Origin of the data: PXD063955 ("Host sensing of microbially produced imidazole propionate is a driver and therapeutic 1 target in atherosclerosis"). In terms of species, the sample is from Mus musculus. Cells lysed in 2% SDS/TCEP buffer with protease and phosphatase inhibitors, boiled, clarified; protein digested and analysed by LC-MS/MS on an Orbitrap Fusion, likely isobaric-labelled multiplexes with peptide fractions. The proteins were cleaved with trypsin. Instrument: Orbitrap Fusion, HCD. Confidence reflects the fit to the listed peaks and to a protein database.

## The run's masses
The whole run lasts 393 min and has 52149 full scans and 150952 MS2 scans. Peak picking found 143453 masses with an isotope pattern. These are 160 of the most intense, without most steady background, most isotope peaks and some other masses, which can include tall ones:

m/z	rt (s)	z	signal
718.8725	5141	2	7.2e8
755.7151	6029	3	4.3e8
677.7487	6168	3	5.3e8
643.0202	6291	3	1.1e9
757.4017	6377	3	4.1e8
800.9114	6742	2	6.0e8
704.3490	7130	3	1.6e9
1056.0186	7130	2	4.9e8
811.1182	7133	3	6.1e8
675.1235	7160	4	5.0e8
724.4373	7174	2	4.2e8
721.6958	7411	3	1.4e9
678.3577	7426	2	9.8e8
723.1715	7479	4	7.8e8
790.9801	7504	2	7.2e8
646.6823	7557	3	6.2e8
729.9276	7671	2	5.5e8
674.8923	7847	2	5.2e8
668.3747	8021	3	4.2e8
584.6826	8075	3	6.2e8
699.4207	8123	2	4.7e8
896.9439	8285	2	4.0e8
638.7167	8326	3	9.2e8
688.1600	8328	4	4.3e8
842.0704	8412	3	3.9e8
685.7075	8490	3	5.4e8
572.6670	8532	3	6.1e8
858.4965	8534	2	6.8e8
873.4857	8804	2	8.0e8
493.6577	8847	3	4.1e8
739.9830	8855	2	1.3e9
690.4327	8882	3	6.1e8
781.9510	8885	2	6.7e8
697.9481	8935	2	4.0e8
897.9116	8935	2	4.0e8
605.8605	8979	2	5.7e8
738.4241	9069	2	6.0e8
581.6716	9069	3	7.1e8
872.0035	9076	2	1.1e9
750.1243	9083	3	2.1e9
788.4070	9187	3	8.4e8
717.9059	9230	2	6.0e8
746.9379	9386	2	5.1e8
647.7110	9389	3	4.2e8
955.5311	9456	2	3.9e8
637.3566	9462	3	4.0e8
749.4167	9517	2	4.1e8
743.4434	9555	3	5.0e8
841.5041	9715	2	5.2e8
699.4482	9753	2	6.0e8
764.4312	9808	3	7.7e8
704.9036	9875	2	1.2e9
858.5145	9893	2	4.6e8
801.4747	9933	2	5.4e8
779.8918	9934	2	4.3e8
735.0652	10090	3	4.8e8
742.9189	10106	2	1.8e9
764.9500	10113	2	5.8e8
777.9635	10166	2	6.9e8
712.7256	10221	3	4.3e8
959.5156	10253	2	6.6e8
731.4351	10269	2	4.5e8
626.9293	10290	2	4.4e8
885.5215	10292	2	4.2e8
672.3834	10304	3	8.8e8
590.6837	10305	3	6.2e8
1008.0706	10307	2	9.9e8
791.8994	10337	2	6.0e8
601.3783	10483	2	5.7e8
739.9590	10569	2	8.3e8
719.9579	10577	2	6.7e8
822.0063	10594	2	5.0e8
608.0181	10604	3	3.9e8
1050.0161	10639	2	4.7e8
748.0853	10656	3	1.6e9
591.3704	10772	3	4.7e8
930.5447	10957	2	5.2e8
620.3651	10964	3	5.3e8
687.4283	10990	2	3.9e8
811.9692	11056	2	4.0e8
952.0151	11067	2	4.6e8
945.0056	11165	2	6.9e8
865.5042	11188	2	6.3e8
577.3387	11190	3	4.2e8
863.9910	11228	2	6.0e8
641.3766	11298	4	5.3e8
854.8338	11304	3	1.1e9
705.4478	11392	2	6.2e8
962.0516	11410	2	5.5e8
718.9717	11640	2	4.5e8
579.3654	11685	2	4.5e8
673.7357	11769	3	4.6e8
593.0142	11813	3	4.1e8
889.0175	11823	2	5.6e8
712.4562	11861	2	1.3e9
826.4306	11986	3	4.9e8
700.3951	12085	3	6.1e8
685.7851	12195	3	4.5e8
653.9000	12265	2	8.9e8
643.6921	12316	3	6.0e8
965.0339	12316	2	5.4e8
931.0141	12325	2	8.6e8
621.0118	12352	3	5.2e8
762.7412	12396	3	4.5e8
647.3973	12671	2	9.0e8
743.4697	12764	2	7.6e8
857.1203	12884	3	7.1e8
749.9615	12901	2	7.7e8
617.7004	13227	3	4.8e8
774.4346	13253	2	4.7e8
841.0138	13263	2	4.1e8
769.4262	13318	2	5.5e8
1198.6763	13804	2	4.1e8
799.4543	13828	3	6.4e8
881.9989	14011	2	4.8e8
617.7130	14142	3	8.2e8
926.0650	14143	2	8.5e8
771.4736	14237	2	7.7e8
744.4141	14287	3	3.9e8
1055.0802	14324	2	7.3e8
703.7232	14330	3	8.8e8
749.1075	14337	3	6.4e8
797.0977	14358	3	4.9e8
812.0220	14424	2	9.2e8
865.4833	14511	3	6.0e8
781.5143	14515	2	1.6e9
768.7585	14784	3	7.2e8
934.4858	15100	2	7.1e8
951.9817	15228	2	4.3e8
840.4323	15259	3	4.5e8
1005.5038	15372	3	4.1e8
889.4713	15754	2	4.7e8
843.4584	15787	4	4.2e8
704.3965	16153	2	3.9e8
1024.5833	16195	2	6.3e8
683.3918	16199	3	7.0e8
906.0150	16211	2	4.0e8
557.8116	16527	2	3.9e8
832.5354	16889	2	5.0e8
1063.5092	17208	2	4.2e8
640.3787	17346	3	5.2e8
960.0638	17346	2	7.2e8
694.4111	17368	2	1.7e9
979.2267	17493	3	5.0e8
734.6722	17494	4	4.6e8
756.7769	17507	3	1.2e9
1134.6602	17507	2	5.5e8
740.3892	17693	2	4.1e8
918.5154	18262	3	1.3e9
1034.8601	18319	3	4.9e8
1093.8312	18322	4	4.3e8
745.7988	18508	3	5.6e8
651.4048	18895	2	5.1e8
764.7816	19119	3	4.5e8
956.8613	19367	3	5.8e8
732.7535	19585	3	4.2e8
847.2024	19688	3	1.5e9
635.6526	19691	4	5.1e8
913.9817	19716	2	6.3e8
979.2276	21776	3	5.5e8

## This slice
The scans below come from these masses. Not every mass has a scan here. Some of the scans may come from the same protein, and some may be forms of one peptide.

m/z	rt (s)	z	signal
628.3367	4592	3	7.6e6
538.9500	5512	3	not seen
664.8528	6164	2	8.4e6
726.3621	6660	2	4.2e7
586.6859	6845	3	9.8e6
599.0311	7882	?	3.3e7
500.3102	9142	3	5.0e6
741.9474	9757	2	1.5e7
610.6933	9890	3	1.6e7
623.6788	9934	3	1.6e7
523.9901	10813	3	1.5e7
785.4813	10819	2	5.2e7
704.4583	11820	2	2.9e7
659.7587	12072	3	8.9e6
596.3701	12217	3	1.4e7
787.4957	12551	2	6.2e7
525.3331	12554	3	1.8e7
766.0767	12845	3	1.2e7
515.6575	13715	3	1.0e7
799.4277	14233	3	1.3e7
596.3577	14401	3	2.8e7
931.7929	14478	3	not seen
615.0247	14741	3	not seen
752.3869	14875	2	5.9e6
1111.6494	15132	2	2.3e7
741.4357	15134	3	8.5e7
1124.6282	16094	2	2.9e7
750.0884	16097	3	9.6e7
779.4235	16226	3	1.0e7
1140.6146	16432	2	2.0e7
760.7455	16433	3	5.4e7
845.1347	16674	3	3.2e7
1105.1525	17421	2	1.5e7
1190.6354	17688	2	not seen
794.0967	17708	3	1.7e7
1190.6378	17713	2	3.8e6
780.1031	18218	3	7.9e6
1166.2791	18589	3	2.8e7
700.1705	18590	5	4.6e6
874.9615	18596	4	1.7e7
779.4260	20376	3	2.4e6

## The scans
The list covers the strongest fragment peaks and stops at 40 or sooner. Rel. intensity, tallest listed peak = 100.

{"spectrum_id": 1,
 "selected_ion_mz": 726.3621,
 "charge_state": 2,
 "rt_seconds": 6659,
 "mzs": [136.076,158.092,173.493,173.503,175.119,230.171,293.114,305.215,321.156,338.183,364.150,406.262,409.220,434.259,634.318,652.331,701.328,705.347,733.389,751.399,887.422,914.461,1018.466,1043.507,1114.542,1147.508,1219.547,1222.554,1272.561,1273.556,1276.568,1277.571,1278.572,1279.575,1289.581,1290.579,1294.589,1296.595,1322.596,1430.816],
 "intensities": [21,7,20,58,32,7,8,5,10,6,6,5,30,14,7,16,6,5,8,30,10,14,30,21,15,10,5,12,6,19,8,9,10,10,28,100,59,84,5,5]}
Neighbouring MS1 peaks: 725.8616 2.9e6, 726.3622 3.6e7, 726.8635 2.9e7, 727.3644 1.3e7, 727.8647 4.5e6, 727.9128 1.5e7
Top hit: (tmtpro)-EMSVYEAYR - 99%
Marked peaks: 136.076 = Imm-Y | 158.092 = y1-NH3 | 175.119 = y1 | 305.215 = whole tag | 321.156 = y2-NH3 | 338.183 = y2 | 364.150 = YEA internal | 406.262 = a1 | 409.220 = y3 | 434.259 = b1 | 634.318 = b3-H2O | 652.331 = b3 | 701.328 = y5 | 733.389 = b4-H2O | 751.399 = b4 | 887.422 = y7 | 914.461 = b5 | 1018.466 = y8 | 1043.507 = b6 | 1114.542 = b7

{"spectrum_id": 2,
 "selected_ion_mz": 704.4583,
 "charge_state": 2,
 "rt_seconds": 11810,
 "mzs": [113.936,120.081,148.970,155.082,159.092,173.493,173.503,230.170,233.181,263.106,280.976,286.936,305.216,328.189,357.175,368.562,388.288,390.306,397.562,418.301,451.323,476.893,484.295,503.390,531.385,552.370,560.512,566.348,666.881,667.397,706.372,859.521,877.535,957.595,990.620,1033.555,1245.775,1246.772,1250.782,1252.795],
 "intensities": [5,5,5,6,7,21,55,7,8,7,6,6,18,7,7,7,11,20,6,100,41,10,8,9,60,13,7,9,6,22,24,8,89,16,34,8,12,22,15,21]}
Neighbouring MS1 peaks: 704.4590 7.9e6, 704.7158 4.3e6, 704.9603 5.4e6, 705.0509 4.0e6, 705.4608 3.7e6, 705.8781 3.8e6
Top hit: (tmtpro)-LLPLTDK(tmtpro) - 70%
Marked peaks: 305.216 = whole tag | 390.306 = a1 | 418.301 = b1 | 451.323 = y1 | 503.390 = a2 | 531.385 = b2 | 566.348 = y2 | 667.397 = y3 | 859.521 = y5-H2O | 877.535 = y5 | 957.595 = b6 | 990.620 = y6

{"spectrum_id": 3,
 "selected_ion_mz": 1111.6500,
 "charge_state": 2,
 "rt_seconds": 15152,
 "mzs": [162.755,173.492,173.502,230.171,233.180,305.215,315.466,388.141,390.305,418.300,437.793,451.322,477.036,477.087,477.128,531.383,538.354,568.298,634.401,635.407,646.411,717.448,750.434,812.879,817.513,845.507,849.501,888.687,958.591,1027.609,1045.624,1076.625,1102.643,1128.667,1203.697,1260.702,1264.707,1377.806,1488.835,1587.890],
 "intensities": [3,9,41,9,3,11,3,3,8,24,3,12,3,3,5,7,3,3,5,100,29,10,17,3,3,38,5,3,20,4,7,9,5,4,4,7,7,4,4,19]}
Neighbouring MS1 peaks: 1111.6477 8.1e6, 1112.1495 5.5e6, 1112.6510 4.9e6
Top hit: (tmtpro)-LLDAQLSTGGIVDPSK(tmtpro) - 99%
Marked peaks: 305.215 = whole tag | 390.305 = a1 | 418.300 = b1 | 451.322 = y1 | 531.383 = b2 | 538.354 = y2 | 635.407 = y3 | 646.411 = b3 | 717.448 = b4 | 750.434 = y4 | 817.513 = a5 | 845.507 = b5 | 849.501 = y5 | 958.591 = b6 | 1027.609 = b7-H2O | 1045.624 = b7 | 1076.625 = y8 | 1102.643 = parent-H2O(2+) | 1128.667 = b8-H2O | 1203.697 = b9 | 1264.707 = y10 | 1488.835 = y12-NH3 | 1587.890 = b13

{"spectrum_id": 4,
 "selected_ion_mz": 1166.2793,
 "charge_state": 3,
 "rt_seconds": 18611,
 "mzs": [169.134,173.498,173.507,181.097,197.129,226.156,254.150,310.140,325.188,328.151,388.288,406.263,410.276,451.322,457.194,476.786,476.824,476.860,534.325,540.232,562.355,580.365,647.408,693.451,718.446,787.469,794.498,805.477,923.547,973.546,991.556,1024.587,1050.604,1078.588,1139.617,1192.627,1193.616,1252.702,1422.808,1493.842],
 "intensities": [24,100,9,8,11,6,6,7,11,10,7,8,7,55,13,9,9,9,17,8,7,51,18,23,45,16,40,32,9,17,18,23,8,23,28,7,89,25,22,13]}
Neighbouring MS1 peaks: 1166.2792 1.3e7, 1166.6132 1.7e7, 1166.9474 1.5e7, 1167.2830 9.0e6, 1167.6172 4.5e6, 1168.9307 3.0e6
Top hit: (tmtpro)-TQLASWSDPTEETGPVAGILDTETLEK(tmtpro) - 99%
Marked peaks: 169.134 = PV-CO internal | 197.129 = PV internal | 254.150 = GPV internal | 310.140 = PTE-H2O internal | 325.188 = GPVA internal | 328.151 = PTE internal | 406.263 = b1 | 451.322 = y1 | 457.194 = PTEE internal | 534.325 = b2 | 562.355 = y2-H2O | 580.365 = y2 | 647.408 = b3 | 693.451 = y3 | 718.446 = b4 | 787.469 = b5-H2O | 794.498 = y4 | 805.477 = b5 | 923.547 = y5 | 973.546 = b6-H2O | 991.556 = b6 | 1024.587 = y6 | 1078.588 = b7 | 1139.617 = y7 | 1193.616 = b8 | 1252.702 = y8 | 1422.808 = y10 | 1493.842 = y11

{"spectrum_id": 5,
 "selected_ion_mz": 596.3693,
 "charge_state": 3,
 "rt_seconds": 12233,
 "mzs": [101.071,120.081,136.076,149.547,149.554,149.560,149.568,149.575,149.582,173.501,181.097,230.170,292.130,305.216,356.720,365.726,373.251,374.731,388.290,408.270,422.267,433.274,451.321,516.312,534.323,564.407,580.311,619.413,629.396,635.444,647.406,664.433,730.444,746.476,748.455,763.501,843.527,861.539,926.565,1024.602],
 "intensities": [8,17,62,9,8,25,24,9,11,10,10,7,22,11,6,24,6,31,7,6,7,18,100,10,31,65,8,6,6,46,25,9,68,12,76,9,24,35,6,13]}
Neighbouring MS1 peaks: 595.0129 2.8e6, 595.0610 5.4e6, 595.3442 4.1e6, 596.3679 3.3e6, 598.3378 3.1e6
Top hit: (tmtpro)-QTLTIYQALK(tmtpro) - 99%
Marked peaks: 101.071 = Imm-Q | 136.076 = Imm-Y | 292.130 = YQ internal | 305.216 = whole tag | 433.274 = b1 | 451.321 = y1 | 516.312 = b2-H2O | 534.323 = b2 | 564.407 = y2 | 619.413 = a3 | 629.396 = b3-H2O | 635.444 = y3 | 647.406 = b3 | 730.444 = b4-H2O | 746.476 = y4-NH3 | 748.455 = b4 | 763.501 = y4 | 843.527 = b5-H2O | 861.539 = b5 | 926.565 = y5 | 1024.602 = b6

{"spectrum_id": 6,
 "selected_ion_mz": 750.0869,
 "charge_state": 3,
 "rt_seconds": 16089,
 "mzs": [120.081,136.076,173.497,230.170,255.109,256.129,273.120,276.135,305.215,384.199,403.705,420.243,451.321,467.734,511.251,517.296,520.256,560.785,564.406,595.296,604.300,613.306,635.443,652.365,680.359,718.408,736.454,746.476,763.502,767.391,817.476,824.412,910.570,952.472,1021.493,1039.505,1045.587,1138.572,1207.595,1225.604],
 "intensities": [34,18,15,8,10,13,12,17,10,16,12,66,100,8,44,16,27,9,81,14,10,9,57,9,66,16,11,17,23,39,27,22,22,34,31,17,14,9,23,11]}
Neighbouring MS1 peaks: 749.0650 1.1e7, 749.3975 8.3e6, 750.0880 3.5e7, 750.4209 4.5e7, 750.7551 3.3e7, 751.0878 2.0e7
Top hit: (tmtpro)-DPYSGQSVSLFQALK(tmtpro) - 99%
Marked peaks: 120.081 = Imm-F | 136.076 = Imm-Y | 255.109 = SGQ-H2O internal | 273.120 = SGQ internal | 276.135 = FQ internal | 305.215 = whole tag | 420.243 = b1 | 451.321 = y1 | 517.296 = b2 | 564.406 = y2 | 635.443 = y3 | 652.365 = a3 | 680.359 = b3 | 746.476 = y4-NH3 | 763.502 = y4 | 767.391 = b4 | 824.412 = b5 | 910.570 = y5 | 952.472 = b6 | 1021.493 = b7-H2O | 1039.505 = b7 | 1138.572 = b8 | 1207.595 = b9-H2O | 1225.604 = b9

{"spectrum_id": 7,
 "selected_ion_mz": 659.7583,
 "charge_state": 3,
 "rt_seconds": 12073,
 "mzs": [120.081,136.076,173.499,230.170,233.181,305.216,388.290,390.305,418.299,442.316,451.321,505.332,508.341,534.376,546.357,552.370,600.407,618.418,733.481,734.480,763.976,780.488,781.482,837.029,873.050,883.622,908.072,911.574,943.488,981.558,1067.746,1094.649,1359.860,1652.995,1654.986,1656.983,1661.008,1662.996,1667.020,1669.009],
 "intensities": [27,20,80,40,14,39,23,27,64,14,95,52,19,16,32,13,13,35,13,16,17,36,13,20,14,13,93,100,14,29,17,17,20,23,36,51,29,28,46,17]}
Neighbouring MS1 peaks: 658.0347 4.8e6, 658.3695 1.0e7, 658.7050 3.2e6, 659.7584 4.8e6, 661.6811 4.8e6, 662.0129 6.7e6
Top hit: (tmtpro)-LSIYEALK(tmtpro)K(tmtpro) - 99%
Marked peaks: 136.076 = Imm-Y | 305.216 = whole tag | 390.305 = a1 | 418.299 = b1 | 442.316 = y2(2+) | 451.321 = y1 | 505.332 = b2 | 534.376 = y4(2+) | 600.407 = b3-H2O | 618.418 = b3 | 763.976 = b8(2+) | 780.488 = y8(2+) | 781.482 = b4 | 883.622 = y2 | 981.558 = b6 | 1067.746 = y4 | 1094.649 = b7 | 1359.860 = y6

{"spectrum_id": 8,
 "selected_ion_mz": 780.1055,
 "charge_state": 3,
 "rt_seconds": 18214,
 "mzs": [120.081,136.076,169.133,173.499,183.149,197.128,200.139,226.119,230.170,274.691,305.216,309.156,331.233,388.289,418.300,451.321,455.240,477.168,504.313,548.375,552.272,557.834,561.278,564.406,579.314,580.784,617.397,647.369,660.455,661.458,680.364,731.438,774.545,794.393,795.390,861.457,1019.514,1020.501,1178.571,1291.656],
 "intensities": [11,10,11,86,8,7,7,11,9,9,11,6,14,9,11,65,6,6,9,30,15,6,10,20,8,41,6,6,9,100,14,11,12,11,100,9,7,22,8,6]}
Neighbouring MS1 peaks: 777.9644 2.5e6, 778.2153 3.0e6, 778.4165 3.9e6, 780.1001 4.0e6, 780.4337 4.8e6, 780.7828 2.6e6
Top hit: unidentified

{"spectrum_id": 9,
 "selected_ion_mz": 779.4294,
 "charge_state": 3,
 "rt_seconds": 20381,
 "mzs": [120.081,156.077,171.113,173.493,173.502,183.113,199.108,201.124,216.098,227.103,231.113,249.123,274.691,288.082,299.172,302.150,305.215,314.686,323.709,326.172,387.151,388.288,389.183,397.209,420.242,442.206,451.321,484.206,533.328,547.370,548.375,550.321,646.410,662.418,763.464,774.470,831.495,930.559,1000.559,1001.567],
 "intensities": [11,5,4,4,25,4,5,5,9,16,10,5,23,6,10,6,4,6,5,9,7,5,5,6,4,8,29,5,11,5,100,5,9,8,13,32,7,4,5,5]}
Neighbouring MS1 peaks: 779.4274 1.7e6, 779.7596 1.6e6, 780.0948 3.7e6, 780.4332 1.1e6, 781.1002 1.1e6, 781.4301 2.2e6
Top hit: (tmtpro)-DLLQPEVAVALLEAQAGTGH - 90%
Marked peaks: 156.077 = y1 | 305.215 = whole tag | 420.242 = b1 | 442.206 = y5 | 533.328 = b2 | 646.410 = b3 | 774.470 = b4 | 1000.559 = b6 | 1001.567 = b6 isotope

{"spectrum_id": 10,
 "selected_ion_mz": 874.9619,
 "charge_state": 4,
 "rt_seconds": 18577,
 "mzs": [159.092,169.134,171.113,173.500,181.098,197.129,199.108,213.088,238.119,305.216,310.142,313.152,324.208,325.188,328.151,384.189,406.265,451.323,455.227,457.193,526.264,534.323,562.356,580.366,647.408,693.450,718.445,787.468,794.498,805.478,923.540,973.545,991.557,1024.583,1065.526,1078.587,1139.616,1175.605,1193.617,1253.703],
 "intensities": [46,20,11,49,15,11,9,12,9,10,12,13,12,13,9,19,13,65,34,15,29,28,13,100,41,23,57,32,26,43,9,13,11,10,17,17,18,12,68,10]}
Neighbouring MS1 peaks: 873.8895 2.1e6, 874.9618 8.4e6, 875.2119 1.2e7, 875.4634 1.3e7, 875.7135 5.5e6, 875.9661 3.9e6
The same neutral mass as scan 4, at another charge. The peaks in common include that scan's b8, y1, y2, y3, y4, y5, y6 and y7.
Top hit: (tmtpro)-TQLASWSDPTEETGPVAGILDTETLEK(tmtpro) - 99%
Marked peaks: 159.092 = Imm-W | 169.134 = PV-CO internal | 171.113 = VA internal | 181.098 = PT-H2O internal | 197.129 = PV internal | 199.108 = PT internal | 213.088 = DP internal | 305.216 = whole tag | 310.142 = PTE-H2O internal | 325.188 = GPVA internal | 328.151 = PTE internal | 406.265 = b1 | 451.323 = y1 | 457.193 = PTEE internal | 534.323 = b2 | 562.356 = y2-H2O | 580.366 = y2 | 647.408 = b3 | 693.450 = y3 | 718.445 = b4 | 787.468 = b5-H2O | 794.498 = y4 | 805.478 = b5 | 923.540 = y5 | 973.545 = b6-H2O | 991.557 = b6 | 1024.583 = y6 | 1078.587 = b7 | 1139.616 = y7 | 1175.605 = b8-H2O | 1193.617 = b8

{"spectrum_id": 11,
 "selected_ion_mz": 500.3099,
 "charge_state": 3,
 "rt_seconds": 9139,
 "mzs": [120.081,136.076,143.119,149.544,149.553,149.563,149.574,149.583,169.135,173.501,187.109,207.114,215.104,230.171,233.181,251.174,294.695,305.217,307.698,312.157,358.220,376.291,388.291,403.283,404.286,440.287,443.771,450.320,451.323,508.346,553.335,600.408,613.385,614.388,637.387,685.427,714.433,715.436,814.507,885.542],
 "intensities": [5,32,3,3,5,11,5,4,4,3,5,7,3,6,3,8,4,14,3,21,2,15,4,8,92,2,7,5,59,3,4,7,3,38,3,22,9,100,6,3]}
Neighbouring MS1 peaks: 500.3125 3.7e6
Top hit: (tmtpro)-VPVDVAYK(tmtpro) - 99%
Marked peaks: 136.076 = Imm-Y | 187.109 = VD-CO internal | 215.104 = VD internal | 305.217 = whole tag | 307.698 = y2(2+) | 312.157 = PVD internal | 376.291 = a1 | 404.286 = b1 | 451.323 = y1 | 600.408 = b3 | 614.388 = y2 | 685.427 = y3 | 715.436 = b4 | 814.507 = b5 | 885.542 = b6

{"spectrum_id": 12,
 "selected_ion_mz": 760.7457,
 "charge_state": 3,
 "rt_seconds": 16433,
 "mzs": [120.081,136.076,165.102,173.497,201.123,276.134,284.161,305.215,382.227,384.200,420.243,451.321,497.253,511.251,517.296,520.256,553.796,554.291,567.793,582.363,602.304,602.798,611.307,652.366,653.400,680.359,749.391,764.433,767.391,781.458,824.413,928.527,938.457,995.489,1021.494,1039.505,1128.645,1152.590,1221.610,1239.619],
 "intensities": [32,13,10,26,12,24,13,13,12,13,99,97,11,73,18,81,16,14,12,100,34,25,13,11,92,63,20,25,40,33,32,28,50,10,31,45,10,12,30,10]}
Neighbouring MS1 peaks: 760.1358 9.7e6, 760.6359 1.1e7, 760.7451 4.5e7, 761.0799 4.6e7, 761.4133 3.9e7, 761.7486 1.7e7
Top hit: (tmtpro)-DPYSGNTISLFQAMK(tmtpro) - 99%
Marked peaks: 120.081 = Imm-F | 136.076 = Imm-Y | 201.123 = IS internal | 276.134 = FQ internal | 305.215 = whole tag | 420.243 = b1 | 451.321 = y1 | 517.296 = b2 | 582.363 = y2 | 652.366 = a3 | 653.400 = y3 | 680.359 = b3 | 764.433 = y4-NH3 | 767.391 = b4 | 781.458 = y4 | 824.413 = b5 | 928.527 = y5 | 938.457 = b6 | 1021.494 = b7-H2O | 1039.505 = b7 | 1128.645 = y7 | 1152.590 = b8 | 1221.610 = b9-H2O | 1239.619 = b9

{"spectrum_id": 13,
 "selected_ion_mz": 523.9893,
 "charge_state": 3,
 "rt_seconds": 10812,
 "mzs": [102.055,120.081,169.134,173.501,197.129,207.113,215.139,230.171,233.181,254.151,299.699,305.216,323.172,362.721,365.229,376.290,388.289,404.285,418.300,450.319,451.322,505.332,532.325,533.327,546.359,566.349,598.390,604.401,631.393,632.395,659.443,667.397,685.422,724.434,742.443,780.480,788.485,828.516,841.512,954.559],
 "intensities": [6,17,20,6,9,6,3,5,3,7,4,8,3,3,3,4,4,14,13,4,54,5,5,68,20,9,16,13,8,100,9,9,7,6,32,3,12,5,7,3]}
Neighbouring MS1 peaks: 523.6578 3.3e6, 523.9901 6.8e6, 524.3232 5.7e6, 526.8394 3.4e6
Top hit: (tmtpro)-VEVPVGSFK(tmtpro) - 99%
Marked peaks: 102.055 = Imm-E | 120.081 = Imm-F | 169.134 = VP-CO internal | 197.129 = VP internal | 254.151 = PVG internal | 299.699 = y2(2+) | 305.216 = whole tag | 362.721 = y4-H2O(2+) | 376.290 = a1 | 404.285 = b1 | 451.322 = y1 | 505.332 = a2 | 533.327 = b2 | 598.390 = y2 | 604.401 = a3 | 632.395 = b3 | 685.422 = y3 | 724.434 = y4-H2O | 742.443 = y4 | 828.516 = b5 | 841.512 = y5 | 954.559 = b7-H2O

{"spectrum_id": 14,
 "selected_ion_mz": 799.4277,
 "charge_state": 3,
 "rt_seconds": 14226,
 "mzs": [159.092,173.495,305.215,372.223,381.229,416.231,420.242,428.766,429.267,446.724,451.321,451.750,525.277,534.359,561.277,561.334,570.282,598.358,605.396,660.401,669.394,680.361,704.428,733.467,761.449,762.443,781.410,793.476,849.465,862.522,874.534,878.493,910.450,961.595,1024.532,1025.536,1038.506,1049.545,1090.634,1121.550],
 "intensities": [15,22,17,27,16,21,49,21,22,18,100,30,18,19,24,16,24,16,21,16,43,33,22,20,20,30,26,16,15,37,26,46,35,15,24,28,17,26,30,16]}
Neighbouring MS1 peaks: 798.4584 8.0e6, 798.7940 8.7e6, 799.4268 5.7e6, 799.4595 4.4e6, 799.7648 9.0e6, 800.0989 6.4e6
Top hit: (tmtpro)-DPYTEQTISLFQAM(ox)K(tmtpro) - 99%
Marked peaks: 305.215 = whole tag | 420.242 = b1 | 451.321 = y1 | 534.359 = y2-CH4SO | 598.358 = y2 | 605.396 = y3-CH4SO | 669.394 = y3 | 680.361 = b3 | 781.410 = b4 | 910.450 = b5 | 1038.506 = b6 | 1121.550 = b7-H2O
Apparently also in the isolation window: (tmtpro)-TITLEVEPSDTIENVK(tmtpro) [z=3] - 793.476 = y4 | 862.522 = b5 | 961.595 = b6 | 1090.634 = b7

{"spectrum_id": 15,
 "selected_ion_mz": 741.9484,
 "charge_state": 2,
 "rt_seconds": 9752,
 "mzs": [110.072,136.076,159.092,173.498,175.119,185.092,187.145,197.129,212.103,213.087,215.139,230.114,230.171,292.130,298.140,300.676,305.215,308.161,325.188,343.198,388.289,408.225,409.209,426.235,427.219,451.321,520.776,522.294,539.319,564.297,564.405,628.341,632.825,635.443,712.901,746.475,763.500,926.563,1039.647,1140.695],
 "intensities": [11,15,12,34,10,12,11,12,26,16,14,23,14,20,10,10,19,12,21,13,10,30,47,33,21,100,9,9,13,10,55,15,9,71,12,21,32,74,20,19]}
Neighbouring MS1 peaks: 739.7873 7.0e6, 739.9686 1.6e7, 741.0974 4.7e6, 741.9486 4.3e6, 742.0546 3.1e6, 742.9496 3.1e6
Against scan 5, the neutral mass is about 304.20 Da lighter. The peaks in common include scan 5's y1, y2, y3, y4 and y5. Moved by the same mass: scan 5's b2 to 230.114, b3 to 343.198.
Top hit: QTLTIYQALK(tmtpro) - 99%
Marked peaks: 136.076 = Imm-Y | 187.145 = TL-CO internal | 197.129 = TL-H2O internal | 212.103 = b2-H2O | 213.087 = b2-NH3 | 215.139 = TL internal | 230.114 = b2 | 292.130 = YQ internal | 305.215 = whole tag | 325.188 = b3-H2O | 343.198 = b3 | 426.235 = b4-H2O | 427.219 = b4-NH3 | 451.321 = y1 | 539.319 = b5-H2O | 564.405 = y2 | 635.443 = y3 | 746.475 = y4-NH3 | 763.500 = y4 | 926.563 = y5 | 1039.647 = y6 | 1140.695 = y7

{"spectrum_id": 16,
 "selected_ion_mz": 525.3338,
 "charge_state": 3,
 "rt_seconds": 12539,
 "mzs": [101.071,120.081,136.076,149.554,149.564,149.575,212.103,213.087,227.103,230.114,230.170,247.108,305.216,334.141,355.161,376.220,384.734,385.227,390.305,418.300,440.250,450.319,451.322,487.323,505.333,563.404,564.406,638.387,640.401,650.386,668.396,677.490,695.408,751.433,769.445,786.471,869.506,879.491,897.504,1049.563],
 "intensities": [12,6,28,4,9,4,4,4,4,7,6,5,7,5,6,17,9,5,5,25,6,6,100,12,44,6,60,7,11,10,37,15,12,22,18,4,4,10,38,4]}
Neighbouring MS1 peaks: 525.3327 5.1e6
Top hit: (tmtpro)-LSYTQLLK(tmtpro) - 99%
Marked peaks: 101.071 = Imm-Q | 136.076 = Imm-Y | 212.103 = TQ-H2O internal | 230.114 = TQ internal | 305.216 = whole tag | 390.305 = a1 | 418.300 = b1 | 451.322 = y1 | 487.323 = b2-H2O | 505.333 = b2 | 564.406 = y2 | 640.401 = a3 | 650.386 = b3-H2O | 668.396 = b3 | 677.490 = y3 | 751.433 = b4-H2O | 769.445 = b4 | 869.506 = a5 | 879.491 = b5-H2O | 897.504 = b5

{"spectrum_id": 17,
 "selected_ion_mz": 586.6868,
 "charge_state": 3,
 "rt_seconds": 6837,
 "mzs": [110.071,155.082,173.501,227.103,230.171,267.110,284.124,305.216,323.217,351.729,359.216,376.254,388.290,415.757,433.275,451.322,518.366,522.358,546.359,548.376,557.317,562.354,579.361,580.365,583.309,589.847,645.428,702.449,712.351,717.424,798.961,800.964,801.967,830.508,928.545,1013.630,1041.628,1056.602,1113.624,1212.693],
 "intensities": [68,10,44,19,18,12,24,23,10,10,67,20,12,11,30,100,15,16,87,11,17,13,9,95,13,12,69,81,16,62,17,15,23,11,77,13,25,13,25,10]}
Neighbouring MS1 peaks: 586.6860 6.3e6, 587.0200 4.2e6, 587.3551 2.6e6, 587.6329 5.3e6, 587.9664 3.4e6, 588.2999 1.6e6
Top hit: (tmtpro)-AGLVGPELHEK(tmtpro) - 99%
Marked peaks: 110.071 = Imm-H | 155.082 = GP internal | 227.103 = PE internal | 267.110 = HE internal | 284.124 = GPE internal | 305.216 = whole tag | 359.216 = y3(2+) | 376.254 = b1 | 415.757 = y4(2+) | 433.275 = b2 | 451.322 = y1 | 518.366 = a3 | 546.359 = b3 | 557.317 = y7(2+) | 562.354 = y2-H2O | 580.365 = y2 | 589.847 = b9(2+) | 645.428 = b4 | 702.449 = b5 | 717.424 = y3 | 830.508 = y4 | 928.545 = b7 | 1013.630 = a8 | 1041.628 = b8 | 1056.602 = y6 | 1113.624 = y7 | 1212.693 = y8

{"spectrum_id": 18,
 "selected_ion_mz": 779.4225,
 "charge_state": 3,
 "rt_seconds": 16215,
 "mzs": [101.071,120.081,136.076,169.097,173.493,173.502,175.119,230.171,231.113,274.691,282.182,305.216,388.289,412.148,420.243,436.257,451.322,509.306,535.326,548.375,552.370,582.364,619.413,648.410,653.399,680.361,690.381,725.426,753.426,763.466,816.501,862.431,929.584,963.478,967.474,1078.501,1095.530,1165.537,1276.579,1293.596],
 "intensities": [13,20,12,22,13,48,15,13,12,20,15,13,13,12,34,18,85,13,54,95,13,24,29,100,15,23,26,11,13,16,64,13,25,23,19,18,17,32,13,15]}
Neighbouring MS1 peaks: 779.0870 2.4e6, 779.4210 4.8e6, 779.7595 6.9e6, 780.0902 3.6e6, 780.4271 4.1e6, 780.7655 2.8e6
Top hit: (tmtpro)-DPYTGEQISLFQAMK(tmtpro) - 95%
Marked peaks: 101.071 = Imm-Q | 120.081 = Imm-F | 136.076 = Imm-Y | 305.216 = whole tag | 420.243 = b1 | 451.322 = y1 | 582.364 = y2 | 653.399 = y3 | 680.361 = b3 | 967.474 = b6 | 1078.501 = b7-NH3 | 1095.530 = b7
Apparently also in the isolation window: (tmtpro)-MVIPALIQSDTGDSVEVTR [z=3] - 175.119 = y1 | 535.326 = b2 | 648.410 = b3 | 690.381 = y6 | 816.501 = b5 | 862.431 = y8 | 929.584 = b6 | 963.478 = y9 | 1165.537 = y11 | 1293.596 = y12

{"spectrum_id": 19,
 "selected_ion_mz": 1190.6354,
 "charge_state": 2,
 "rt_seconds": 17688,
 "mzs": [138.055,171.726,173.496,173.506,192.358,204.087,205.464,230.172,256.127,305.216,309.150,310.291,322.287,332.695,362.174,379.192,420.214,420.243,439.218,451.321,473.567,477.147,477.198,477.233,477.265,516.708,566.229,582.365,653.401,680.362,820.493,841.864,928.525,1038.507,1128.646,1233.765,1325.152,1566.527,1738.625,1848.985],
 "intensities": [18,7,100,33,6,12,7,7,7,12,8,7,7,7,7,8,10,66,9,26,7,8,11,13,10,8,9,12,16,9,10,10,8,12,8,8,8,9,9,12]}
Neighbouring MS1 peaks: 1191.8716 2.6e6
Relative to scan 14, the neutral mass is about 16.01 Da lighter. Recurring here: that scan's b1, b3, b6 and y1. Shifted by that mass: that scan's y2 to 582.365, y3 to 653.401.
Top hit: (tmtpro)-DPYTEQTISLFQAMK(tmtpro) - 99%
Marked peaks: 305.216 = whole tag | 362.174 = PYT internal | 420.243 = b1 | 451.321 = y1 | 582.365 = y2 | 653.401 = y3 | 680.362 = b3 | 928.525 = y5 | 1038.507 = b6 | 1128.646 = y7

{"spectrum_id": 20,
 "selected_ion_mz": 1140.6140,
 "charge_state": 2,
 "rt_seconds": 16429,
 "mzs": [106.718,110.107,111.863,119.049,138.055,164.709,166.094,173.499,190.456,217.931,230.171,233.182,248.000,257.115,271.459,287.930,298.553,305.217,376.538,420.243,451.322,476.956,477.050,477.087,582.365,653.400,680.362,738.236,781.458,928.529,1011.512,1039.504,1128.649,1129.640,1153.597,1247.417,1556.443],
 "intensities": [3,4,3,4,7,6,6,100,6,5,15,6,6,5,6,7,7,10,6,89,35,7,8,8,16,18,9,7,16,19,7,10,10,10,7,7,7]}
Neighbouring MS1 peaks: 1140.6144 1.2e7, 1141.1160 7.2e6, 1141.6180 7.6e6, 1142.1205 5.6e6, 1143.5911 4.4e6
Same neutral mass as scan 12, in a different charge state and at about the same time. Recurring here: scan 12's b3, b7, y1, y2, y3, y4, y5 and y7.
Top hit: (tmtpro)-DPYSGNTISLFQAMK(tmtpro) - 99%
Marked peaks: 305.217 = whole tag | 420.243 = b1 | 451.322 = y1 | 582.365 = y2 | 653.400 = y3 | 680.362 = b3 | 781.458 = y4 | 928.529 = y5 | 1011.512 = a7 | 1039.504 = b7 | 1128.649 = y7

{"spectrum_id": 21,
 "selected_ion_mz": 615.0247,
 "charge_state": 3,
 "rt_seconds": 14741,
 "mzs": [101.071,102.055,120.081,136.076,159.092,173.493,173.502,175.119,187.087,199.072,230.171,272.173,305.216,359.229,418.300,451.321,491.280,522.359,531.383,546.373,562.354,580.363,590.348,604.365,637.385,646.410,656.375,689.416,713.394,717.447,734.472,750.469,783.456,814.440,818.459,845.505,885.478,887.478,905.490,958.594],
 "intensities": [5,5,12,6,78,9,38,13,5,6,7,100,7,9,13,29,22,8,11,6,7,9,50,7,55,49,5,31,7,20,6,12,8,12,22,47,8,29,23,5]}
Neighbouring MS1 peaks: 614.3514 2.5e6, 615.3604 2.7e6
Top hit: (tmtpro)-LLDAQLATGGIVDPR - 99%
Marked peaks: 101.071 = Imm-Q | 175.119 = y1 | 272.173 = y2 | 305.216 = whole tag | 418.300 = b1 | 531.383 = b2 | 646.410 = b3 | 656.375 = y6 | 713.394 = y7 | 717.447 = b4 | 814.440 = y8 | 845.505 = b5 | 885.478 = y9 | 958.594 = b6

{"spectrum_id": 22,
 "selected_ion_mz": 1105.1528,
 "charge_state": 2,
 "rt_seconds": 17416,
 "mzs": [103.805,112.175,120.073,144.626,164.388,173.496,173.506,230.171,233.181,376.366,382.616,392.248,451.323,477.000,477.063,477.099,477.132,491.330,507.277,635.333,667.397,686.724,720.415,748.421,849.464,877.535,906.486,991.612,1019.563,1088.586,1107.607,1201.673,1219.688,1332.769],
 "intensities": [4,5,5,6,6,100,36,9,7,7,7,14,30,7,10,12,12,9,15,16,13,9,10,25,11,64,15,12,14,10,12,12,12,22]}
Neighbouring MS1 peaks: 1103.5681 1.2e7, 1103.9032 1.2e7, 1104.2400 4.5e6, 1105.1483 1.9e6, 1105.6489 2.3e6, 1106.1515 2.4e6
Top hit: (tmtpro)-SDQLTGLSLLPLSEK(tmtpro) - 99%
Marked peaks: 392.248 = b1 | 451.323 = y1 | 507.277 = b2 | 635.333 = b3 | 667.397 = y3 | 748.421 = b4 | 849.464 = b5 | 877.535 = y5 | 906.486 = b6 | 1019.563 = b7 | 1088.586 = b8-H2O | 1201.673 = b9-H2O | 1219.688 = b9 | 1332.769 = b10

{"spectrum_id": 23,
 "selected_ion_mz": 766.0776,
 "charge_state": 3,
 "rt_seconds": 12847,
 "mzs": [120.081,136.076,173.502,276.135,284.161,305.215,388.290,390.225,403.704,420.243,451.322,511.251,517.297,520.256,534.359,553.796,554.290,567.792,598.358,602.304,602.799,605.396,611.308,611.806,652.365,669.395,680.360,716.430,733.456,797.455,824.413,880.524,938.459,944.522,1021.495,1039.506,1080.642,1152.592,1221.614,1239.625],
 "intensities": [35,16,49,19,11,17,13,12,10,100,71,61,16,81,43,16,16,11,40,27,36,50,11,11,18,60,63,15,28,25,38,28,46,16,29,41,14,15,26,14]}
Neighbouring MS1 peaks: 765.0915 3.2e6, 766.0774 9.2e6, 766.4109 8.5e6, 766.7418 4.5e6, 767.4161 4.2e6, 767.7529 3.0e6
Compared with scan 12, the neutral mass is about 16.00 Da heavier. Shared peaks include that scan's b2, b3, b5, b6, b7, b8, b9 and y1. Shifted by that mass: scan 12's y2 to 598.358, y3 to 669.395, y4 to 797.455, y5 to 944.522.
Top hit: (tmtpro)-DPYSGNTISLFQAM(ox)K(tmtpro) - 99%
Marked peaks: 120.081 = Imm-F | 136.076 = Imm-Y | 276.135 = FQ internal | 305.215 = whole tag | 420.243 = b1 | 451.322 = y1 | 517.297 = b2 | 534.359 = y2-CH4SO | 598.358 = y2 | 605.396 = y3-CH4SO | 652.365 = a3 | 669.395 = y3 | 680.360 = b3 | 733.456 = y4-CH4SO | 797.455 = y4 | 824.413 = b5 | 880.524 = y5-CH4SO | 938.459 = b6 | 944.522 = y5 | 1021.495 = b7-H2O | 1039.506 = b7 | 1080.642 = y7-CH4SO | 1152.592 = b8 | 1221.614 = b9-H2O | 1239.625 = b9

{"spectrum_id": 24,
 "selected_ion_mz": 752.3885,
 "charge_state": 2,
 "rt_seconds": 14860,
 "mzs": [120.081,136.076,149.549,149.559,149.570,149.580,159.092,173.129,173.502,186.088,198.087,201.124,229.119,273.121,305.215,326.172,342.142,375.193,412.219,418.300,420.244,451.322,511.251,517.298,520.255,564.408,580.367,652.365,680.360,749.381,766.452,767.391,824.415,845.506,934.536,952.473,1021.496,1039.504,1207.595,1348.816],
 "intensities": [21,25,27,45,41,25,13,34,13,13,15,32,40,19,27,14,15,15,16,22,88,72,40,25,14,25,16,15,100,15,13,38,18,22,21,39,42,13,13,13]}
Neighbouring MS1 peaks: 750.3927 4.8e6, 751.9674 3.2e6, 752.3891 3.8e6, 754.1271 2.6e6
Relative to scan 6, this peptide measures about 744.48 Da lighter. Recurring here: scan 6's b1, b2, b3, b4, b5, b6 and b7.
Top hit: (tmtpro)-DPYSGQSVSLF - 99%
Marked peaks: 120.081 = Imm-F | 136.076 = Imm-Y | 173.129 = SL-CO internal | 186.088 = GQ internal | 201.124 = SL internal | 273.121 = SGQ internal | 305.215 = whole tag | 420.244 = b1 | 517.298 = b2 | 652.365 = a3 | 680.360 = b3 | 749.381 = b4-H2O | 767.391 = b4 | 824.415 = b5 | 952.473 = b6 | 1021.496 = b7-H2O | 1039.504 = b7 | 1207.595 = b9-H2O

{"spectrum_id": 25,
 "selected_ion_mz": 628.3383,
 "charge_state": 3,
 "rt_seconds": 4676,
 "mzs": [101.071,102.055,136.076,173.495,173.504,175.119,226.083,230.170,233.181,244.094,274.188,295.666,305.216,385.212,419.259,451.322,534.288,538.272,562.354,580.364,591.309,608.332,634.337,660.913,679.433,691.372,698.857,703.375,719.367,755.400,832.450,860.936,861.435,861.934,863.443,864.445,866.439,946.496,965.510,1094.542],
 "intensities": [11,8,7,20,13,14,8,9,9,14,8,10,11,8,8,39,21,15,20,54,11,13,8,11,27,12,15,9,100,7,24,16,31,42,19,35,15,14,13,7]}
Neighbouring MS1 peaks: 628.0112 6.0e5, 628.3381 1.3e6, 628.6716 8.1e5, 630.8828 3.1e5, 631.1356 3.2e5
Top hit: (tmtpro)-ARQEEVYSELQAR - 90%
Marked peaks: 101.071 = Imm-Q | 102.055 = Imm-E | 136.076 = Imm-Y | 175.119 = y1 | 305.216 = whole tag | 634.337 = b8(2+) | 698.857 = b9(2+) | 703.375 = y6 | 755.400 = b10(2+) | 866.439 = y7 | 965.510 = y8 | 1094.542 = y9
Apparently also in the isolation window: (tmtpro)-GGDGQINEQVEK(tmtpro) [z=3] - 419.259 = b2 | 451.322 = y1 | 534.288 = b3 | 580.364 = y2 | 591.309 = b4 | 679.433 = y3 | 719.367 = b5 | 832.450 = b6 | 946.496 = b7

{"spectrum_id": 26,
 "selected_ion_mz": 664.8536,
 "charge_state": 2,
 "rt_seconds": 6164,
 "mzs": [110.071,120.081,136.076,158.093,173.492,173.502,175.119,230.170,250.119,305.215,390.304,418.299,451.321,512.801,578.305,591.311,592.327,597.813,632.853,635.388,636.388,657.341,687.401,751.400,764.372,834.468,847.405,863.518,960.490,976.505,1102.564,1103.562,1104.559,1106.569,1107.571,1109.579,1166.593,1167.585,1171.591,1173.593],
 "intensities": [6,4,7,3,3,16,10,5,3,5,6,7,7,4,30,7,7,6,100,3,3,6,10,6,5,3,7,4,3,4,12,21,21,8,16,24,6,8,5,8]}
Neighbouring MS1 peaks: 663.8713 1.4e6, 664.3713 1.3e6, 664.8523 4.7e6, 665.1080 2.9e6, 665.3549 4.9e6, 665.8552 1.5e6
Top hit: (tmtpro)-LM(ox)ADFQAGR - 99%
Marked peaks: 120.081 = Imm-F | 158.093 = y1-NH3 | 175.119 = y1 | 305.215 = whole tag | 390.304 = a1 | 418.299 = b1 | 578.305 = y5 | 632.853 = parent-CH4SO(2+) | 687.401 = b4-CH4SO | 751.400 = b4 | 764.372 = y7 | 834.468 = b5-CH4SO | 847.405 = y8-CH4SO

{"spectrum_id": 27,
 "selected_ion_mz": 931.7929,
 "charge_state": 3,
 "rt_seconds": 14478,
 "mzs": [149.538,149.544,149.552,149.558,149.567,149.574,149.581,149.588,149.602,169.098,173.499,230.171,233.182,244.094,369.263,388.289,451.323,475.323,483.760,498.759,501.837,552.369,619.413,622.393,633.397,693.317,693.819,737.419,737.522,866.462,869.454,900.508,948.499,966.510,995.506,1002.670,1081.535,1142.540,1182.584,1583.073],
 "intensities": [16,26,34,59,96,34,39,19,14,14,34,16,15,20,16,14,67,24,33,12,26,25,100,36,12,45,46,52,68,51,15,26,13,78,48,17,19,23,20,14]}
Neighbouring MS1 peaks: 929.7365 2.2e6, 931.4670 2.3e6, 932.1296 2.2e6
Top hit: (tmtpro)-GLFDEEM(ox)NEILTDPSDDTK(tmtpro) - 99%
Marked peaks: 451.323 = y1 | 475.323 = b2 | 483.760 = y6(2+) | 552.369 = y2 | 622.393 = b3 | 737.419 = b4 | 866.462 = b5 | 869.454 = y5 | 948.499 = y6-H2O | 966.510 = y6 | 995.506 = b6 | 1081.535 = y7 | 1142.540 = b7 | 1182.584 = y8

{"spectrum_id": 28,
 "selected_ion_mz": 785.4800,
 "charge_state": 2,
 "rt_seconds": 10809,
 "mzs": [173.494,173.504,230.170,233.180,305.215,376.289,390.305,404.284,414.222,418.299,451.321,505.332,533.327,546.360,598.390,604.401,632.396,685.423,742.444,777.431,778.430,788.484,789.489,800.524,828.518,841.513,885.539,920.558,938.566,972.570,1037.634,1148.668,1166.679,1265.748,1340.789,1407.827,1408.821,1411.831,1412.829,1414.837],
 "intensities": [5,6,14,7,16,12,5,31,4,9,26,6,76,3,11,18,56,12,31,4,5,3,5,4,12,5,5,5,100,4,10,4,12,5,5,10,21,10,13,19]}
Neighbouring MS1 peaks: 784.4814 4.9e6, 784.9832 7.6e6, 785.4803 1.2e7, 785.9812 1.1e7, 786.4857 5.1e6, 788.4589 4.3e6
The same neutral mass as scan 13, in a different charge state and at about the same time. Shared peaks include that scan's b2, b3, b5, y1, y2, y3, y4 and y5.
Top hit: (tmtpro)-VEVPVGSFK(tmtpro) - 99%
Marked peaks: 305.215 = whole tag | 376.289 = a1 | 404.284 = b1 | 451.321 = y1 | 505.332 = a2 | 533.327 = b2 | 598.390 = y2 | 604.401 = a3 | 632.396 = b3 | 685.423 = y3 | 742.444 = y4 | 800.524 = a5 | 828.518 = b5 | 841.513 = y5 | 885.539 = b6 | 920.558 = y6-H2O | 938.566 = y6 | 972.570 = b7 | 1037.634 = y7 | 1148.668 = y8-H2O | 1166.679 = y8

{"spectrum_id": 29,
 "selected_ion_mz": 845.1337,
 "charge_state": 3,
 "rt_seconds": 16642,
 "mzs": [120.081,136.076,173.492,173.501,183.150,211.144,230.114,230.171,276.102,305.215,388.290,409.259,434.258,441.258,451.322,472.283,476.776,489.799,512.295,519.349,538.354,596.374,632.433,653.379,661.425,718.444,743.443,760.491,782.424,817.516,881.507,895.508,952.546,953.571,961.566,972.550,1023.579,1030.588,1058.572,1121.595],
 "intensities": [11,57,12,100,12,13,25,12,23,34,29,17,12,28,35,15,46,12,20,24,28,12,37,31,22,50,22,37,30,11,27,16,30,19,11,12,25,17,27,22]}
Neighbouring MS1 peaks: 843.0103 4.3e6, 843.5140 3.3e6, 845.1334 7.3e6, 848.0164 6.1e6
Top hit: (tmtpro)-TLLQGSGC(cam)LAGIYLEDSK(tmtpro) - 99%
Marked peaks: 136.076 = Imm-Y | 305.215 = whole tag | 451.322 = y1 | 519.349 = b2 | 538.354 = y2 | 632.433 = b3 | 653.379 = y3 | 760.491 = b4 | 782.424 = y4 | 817.516 = b5 | 895.508 = y5 | 961.566 = b7 | 1058.572 = y6 | 1121.595 = b8

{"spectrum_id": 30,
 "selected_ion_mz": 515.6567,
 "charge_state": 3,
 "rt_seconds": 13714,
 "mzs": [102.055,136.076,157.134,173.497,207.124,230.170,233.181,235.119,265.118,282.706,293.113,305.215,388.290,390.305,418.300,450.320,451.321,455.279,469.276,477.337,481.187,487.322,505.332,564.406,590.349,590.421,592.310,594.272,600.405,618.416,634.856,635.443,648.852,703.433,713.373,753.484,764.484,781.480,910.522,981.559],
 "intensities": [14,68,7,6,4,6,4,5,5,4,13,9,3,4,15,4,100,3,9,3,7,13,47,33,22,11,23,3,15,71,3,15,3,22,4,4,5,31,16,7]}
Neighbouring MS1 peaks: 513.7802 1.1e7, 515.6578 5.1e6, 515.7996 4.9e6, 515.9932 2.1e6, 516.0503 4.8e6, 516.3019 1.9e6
Against scan 7, the neutral mass is about 432.30 Da lighter. Recurring here: scan 7's b1, b2, b3, b4, b6 and y1. Moved by the same mass: that scan's y4 to 635.443 (y3 here).
Top hit: (tmtpro)-LSIYEALK(tmtpro) - 99%
Marked peaks: 102.055 = Imm-E | 136.076 = Imm-Y | 265.118 = YE-CO internal | 282.706 = y2(2+) | 293.113 = YE internal | 305.215 = whole tag | 390.305 = a1 | 418.300 = b1 | 451.321 = y1 | 477.337 = a2 | 487.322 = b2-H2O | 505.332 = b2 | 564.406 = y2 | 590.421 = a3 | 600.405 = b3-H2O | 618.416 = b3 | 635.443 = y3 | 753.484 = a4 | 764.484 = y4 | 781.480 = b4 | 910.522 = b5 | 981.559 = b6

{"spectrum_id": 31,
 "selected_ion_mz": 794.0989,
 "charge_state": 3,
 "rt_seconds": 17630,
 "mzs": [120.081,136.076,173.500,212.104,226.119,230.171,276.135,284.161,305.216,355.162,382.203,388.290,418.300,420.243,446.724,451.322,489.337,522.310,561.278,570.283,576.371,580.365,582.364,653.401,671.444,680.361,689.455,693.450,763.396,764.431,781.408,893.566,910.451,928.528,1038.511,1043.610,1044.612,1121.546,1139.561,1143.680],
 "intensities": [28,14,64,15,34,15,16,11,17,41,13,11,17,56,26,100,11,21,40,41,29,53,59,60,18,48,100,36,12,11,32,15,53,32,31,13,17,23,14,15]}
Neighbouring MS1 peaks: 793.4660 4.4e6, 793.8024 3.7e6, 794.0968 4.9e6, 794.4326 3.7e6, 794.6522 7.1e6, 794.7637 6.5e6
The same neutral mass as scan 19, at another charge. Shared peaks include scan 19's b1, b3, b6, y1, y2, y3 and y5.
Top hit: (tmtpro)-DPYTEQTISLFQAMK(tmtpro) - 99%
Marked peaks: 120.081 = Imm-F | 136.076 = Imm-Y | 276.135 = FQ internal | 305.216 = whole tag | 420.243 = b1 | 451.322 = y1 | 582.364 = y2 | 653.401 = y3 | 680.361 = b3 | 763.396 = b4-H2O | 764.431 = y4-NH3 | 781.408 = b4 | 910.451 = b5 | 928.528 = y5 | 1038.511 = b6 | 1121.546 = b7-H2O | 1139.561 = b7
Apparently also in the isolation window: (tmtpro)-IASLPQEVQDVSLLEK(tmtpro) [z=3] - 489.337 = b2 | 576.371 = b3 | 580.365 = y2 | 689.455 = b4 | 693.450 = y3 | 893.566 = y5 | 1043.610 = b7

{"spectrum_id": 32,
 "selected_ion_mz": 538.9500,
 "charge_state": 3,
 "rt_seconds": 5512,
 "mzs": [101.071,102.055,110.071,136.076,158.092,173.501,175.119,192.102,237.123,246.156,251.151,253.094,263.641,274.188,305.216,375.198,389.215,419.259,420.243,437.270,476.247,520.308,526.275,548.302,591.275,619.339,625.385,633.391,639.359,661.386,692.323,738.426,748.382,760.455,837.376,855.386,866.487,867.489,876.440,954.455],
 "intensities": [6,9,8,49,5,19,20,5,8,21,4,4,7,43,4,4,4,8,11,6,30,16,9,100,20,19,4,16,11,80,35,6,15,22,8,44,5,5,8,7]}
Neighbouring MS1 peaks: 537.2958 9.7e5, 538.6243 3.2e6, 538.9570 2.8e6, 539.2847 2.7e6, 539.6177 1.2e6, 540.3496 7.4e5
Top hit: (tmtpro)-GGELVYTDTEAR - 99%
Marked peaks: 102.055 = Imm-E | 136.076 = Imm-Y | 158.092 = y1-NH3 | 175.119 = y1 | 246.156 = y2 | 305.216 = whole tag | 375.198 = y3 | 419.259 = b2 | 476.247 = y4 | 520.308 = a3 | 548.302 = b3 | 591.275 = y5 | 633.391 = a4 | 661.386 = b4 | 692.323 = y6 | 760.455 = b5 | 837.376 = y7-H2O | 855.386 = y7 | 954.455 = y8
Apparently also in the isolation window: (tmtpro)-DQAEQVLHDVR [z=3] - 274.188 = y2 | 389.215 = y3 | 526.275 = y4 | 619.339 = b3 | 639.359 = y5 | 738.426 = y6 | 748.382 = b4 | 866.487 = y7 | 876.440 = b5

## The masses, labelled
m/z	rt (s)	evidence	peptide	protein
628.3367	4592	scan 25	(tmtpro)-ARQEEVYSELQAR	Plec
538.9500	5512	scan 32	(tmtpro)-GGELVYTDTEAR	Plec
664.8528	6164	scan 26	(tmtpro)-LM(ox)ADFQAGR	Plec
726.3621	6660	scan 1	(tmtpro)-EMSVYEAYR	Plec
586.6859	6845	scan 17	(tmtpro)-AGLVGPELHEK(tmtpro)	Plec
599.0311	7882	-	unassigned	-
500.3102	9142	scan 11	(tmtpro)-VPVDVAYK(tmtpro)	Plec
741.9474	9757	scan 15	QTLTIYQALK(tmtpro)	Plec
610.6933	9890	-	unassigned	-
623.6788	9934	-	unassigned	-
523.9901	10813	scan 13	(tmtpro)-VEVPVGSFK(tmtpro)	Plec
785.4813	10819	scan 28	(tmtpro)-VEVPVGSFK(tmtpro)	Plec
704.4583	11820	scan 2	(tmtpro)-LLPLTDK(tmtpro) (uncertain)	Plec, if the peptide is right
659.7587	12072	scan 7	(tmtpro)-LSIYEALK(tmtpro)K(tmtpro)	Plec
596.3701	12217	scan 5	(tmtpro)-QTLTIYQALK(tmtpro)	Plec
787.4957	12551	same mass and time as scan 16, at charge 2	(tmtpro)-LSYTQLLK(tmtpro)	Plec
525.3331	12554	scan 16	(tmtpro)-LSYTQLLK(tmtpro)	Plec
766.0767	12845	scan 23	(tmtpro)-DPYSGNTISLFQAM(ox)K(tmtpro)	Plec
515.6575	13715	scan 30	(tmtpro)-LSIYEALK(tmtpro)	Plec
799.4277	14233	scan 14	(tmtpro)-DPYTEQTISLFQAM(ox)K(tmtpro)	Plec
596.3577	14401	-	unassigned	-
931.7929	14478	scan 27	(tmtpro)-GLFDEEM(ox)NEILTDPSDDTK(tmtpro)	Plec
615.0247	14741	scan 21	(tmtpro)-LLDAQLATGGIVDPR	Plec
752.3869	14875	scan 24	(tmtpro)-DPYSGQSVSLF	Plec
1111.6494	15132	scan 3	(tmtpro)-LLDAQLSTGGIVDPSK(tmtpro)	Plec
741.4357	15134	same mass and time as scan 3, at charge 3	(tmtpro)-LLDAQLSTGGIVDPSK(tmtpro)	Plec
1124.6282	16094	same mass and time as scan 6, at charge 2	(tmtpro)-DPYSGQSVSLFQALK(tmtpro)	Plec
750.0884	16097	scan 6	(tmtpro)-DPYSGQSVSLFQALK(tmtpro)	Plec
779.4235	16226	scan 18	(tmtpro)-DPYTGEQISLFQAMK(tmtpro)	Plec
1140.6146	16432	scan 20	(tmtpro)-DPYSGNTISLFQAMK(tmtpro)	Plec
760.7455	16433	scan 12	(tmtpro)-DPYSGNTISLFQAMK(tmtpro)	Plec
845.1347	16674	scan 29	(tmtpro)-TLLQGSGC(cam)LAGIYLEDSK(tmtpro)	Plec
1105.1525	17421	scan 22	(tmtpro)-SDQLTGLSLLPLSEK(tmtpro)	Plec
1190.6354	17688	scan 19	(tmtpro)-DPYTEQTISLFQAMK(tmtpro)	Plec
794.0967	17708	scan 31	(tmtpro)-DPYTEQTISLFQAMK(tmtpro)	Plec
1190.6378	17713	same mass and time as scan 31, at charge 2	(tmtpro)-DPYTEQTISLFQAMK(tmtpro)	Plec
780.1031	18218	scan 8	unassigned	-
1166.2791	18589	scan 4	(tmtpro)-TQLASWSDPTEETGPVAGILDTETLEK(tmtpro)	Plec
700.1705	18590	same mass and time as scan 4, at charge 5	(tmtpro)-TQLASWSDPTEETGPVAGILDTETLEK(tmtpro)	Plec
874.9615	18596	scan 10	(tmtpro)-TQLASWSDPTEETGPVAGILDTETLEK(tmtpro)	Plec
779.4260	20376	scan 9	(tmtpro)-DLLQPEVAVALLEAQAGTGH	Plec

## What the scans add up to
- Scans 1, 3, 4, 5, 6, 7, 9, 10, 11, 12, 13, 14, 15, 16, 17, 18, 19, 20, 21, 22, 23, 24, 25, 26, 27, 28, 29, 30, 31 and 32: 23 peptides of Plectin (Plec, Q9QXS1). These scans cover residues 2923-2937, 2968-2975, 3035-3046, 3182-3210, 3228-3238, 3251-3265, 3277-3292, 3345-3359, 3363-3375, 3383-3391, 3493-3510, 3582-3596, 3748-3756, 3846-3855, 3917-3931, 3943-3957, 3999-4006, 4214-4232, 4295-4303 and 4409-4435 of its 4691 residues. Scan 2 may belong here too.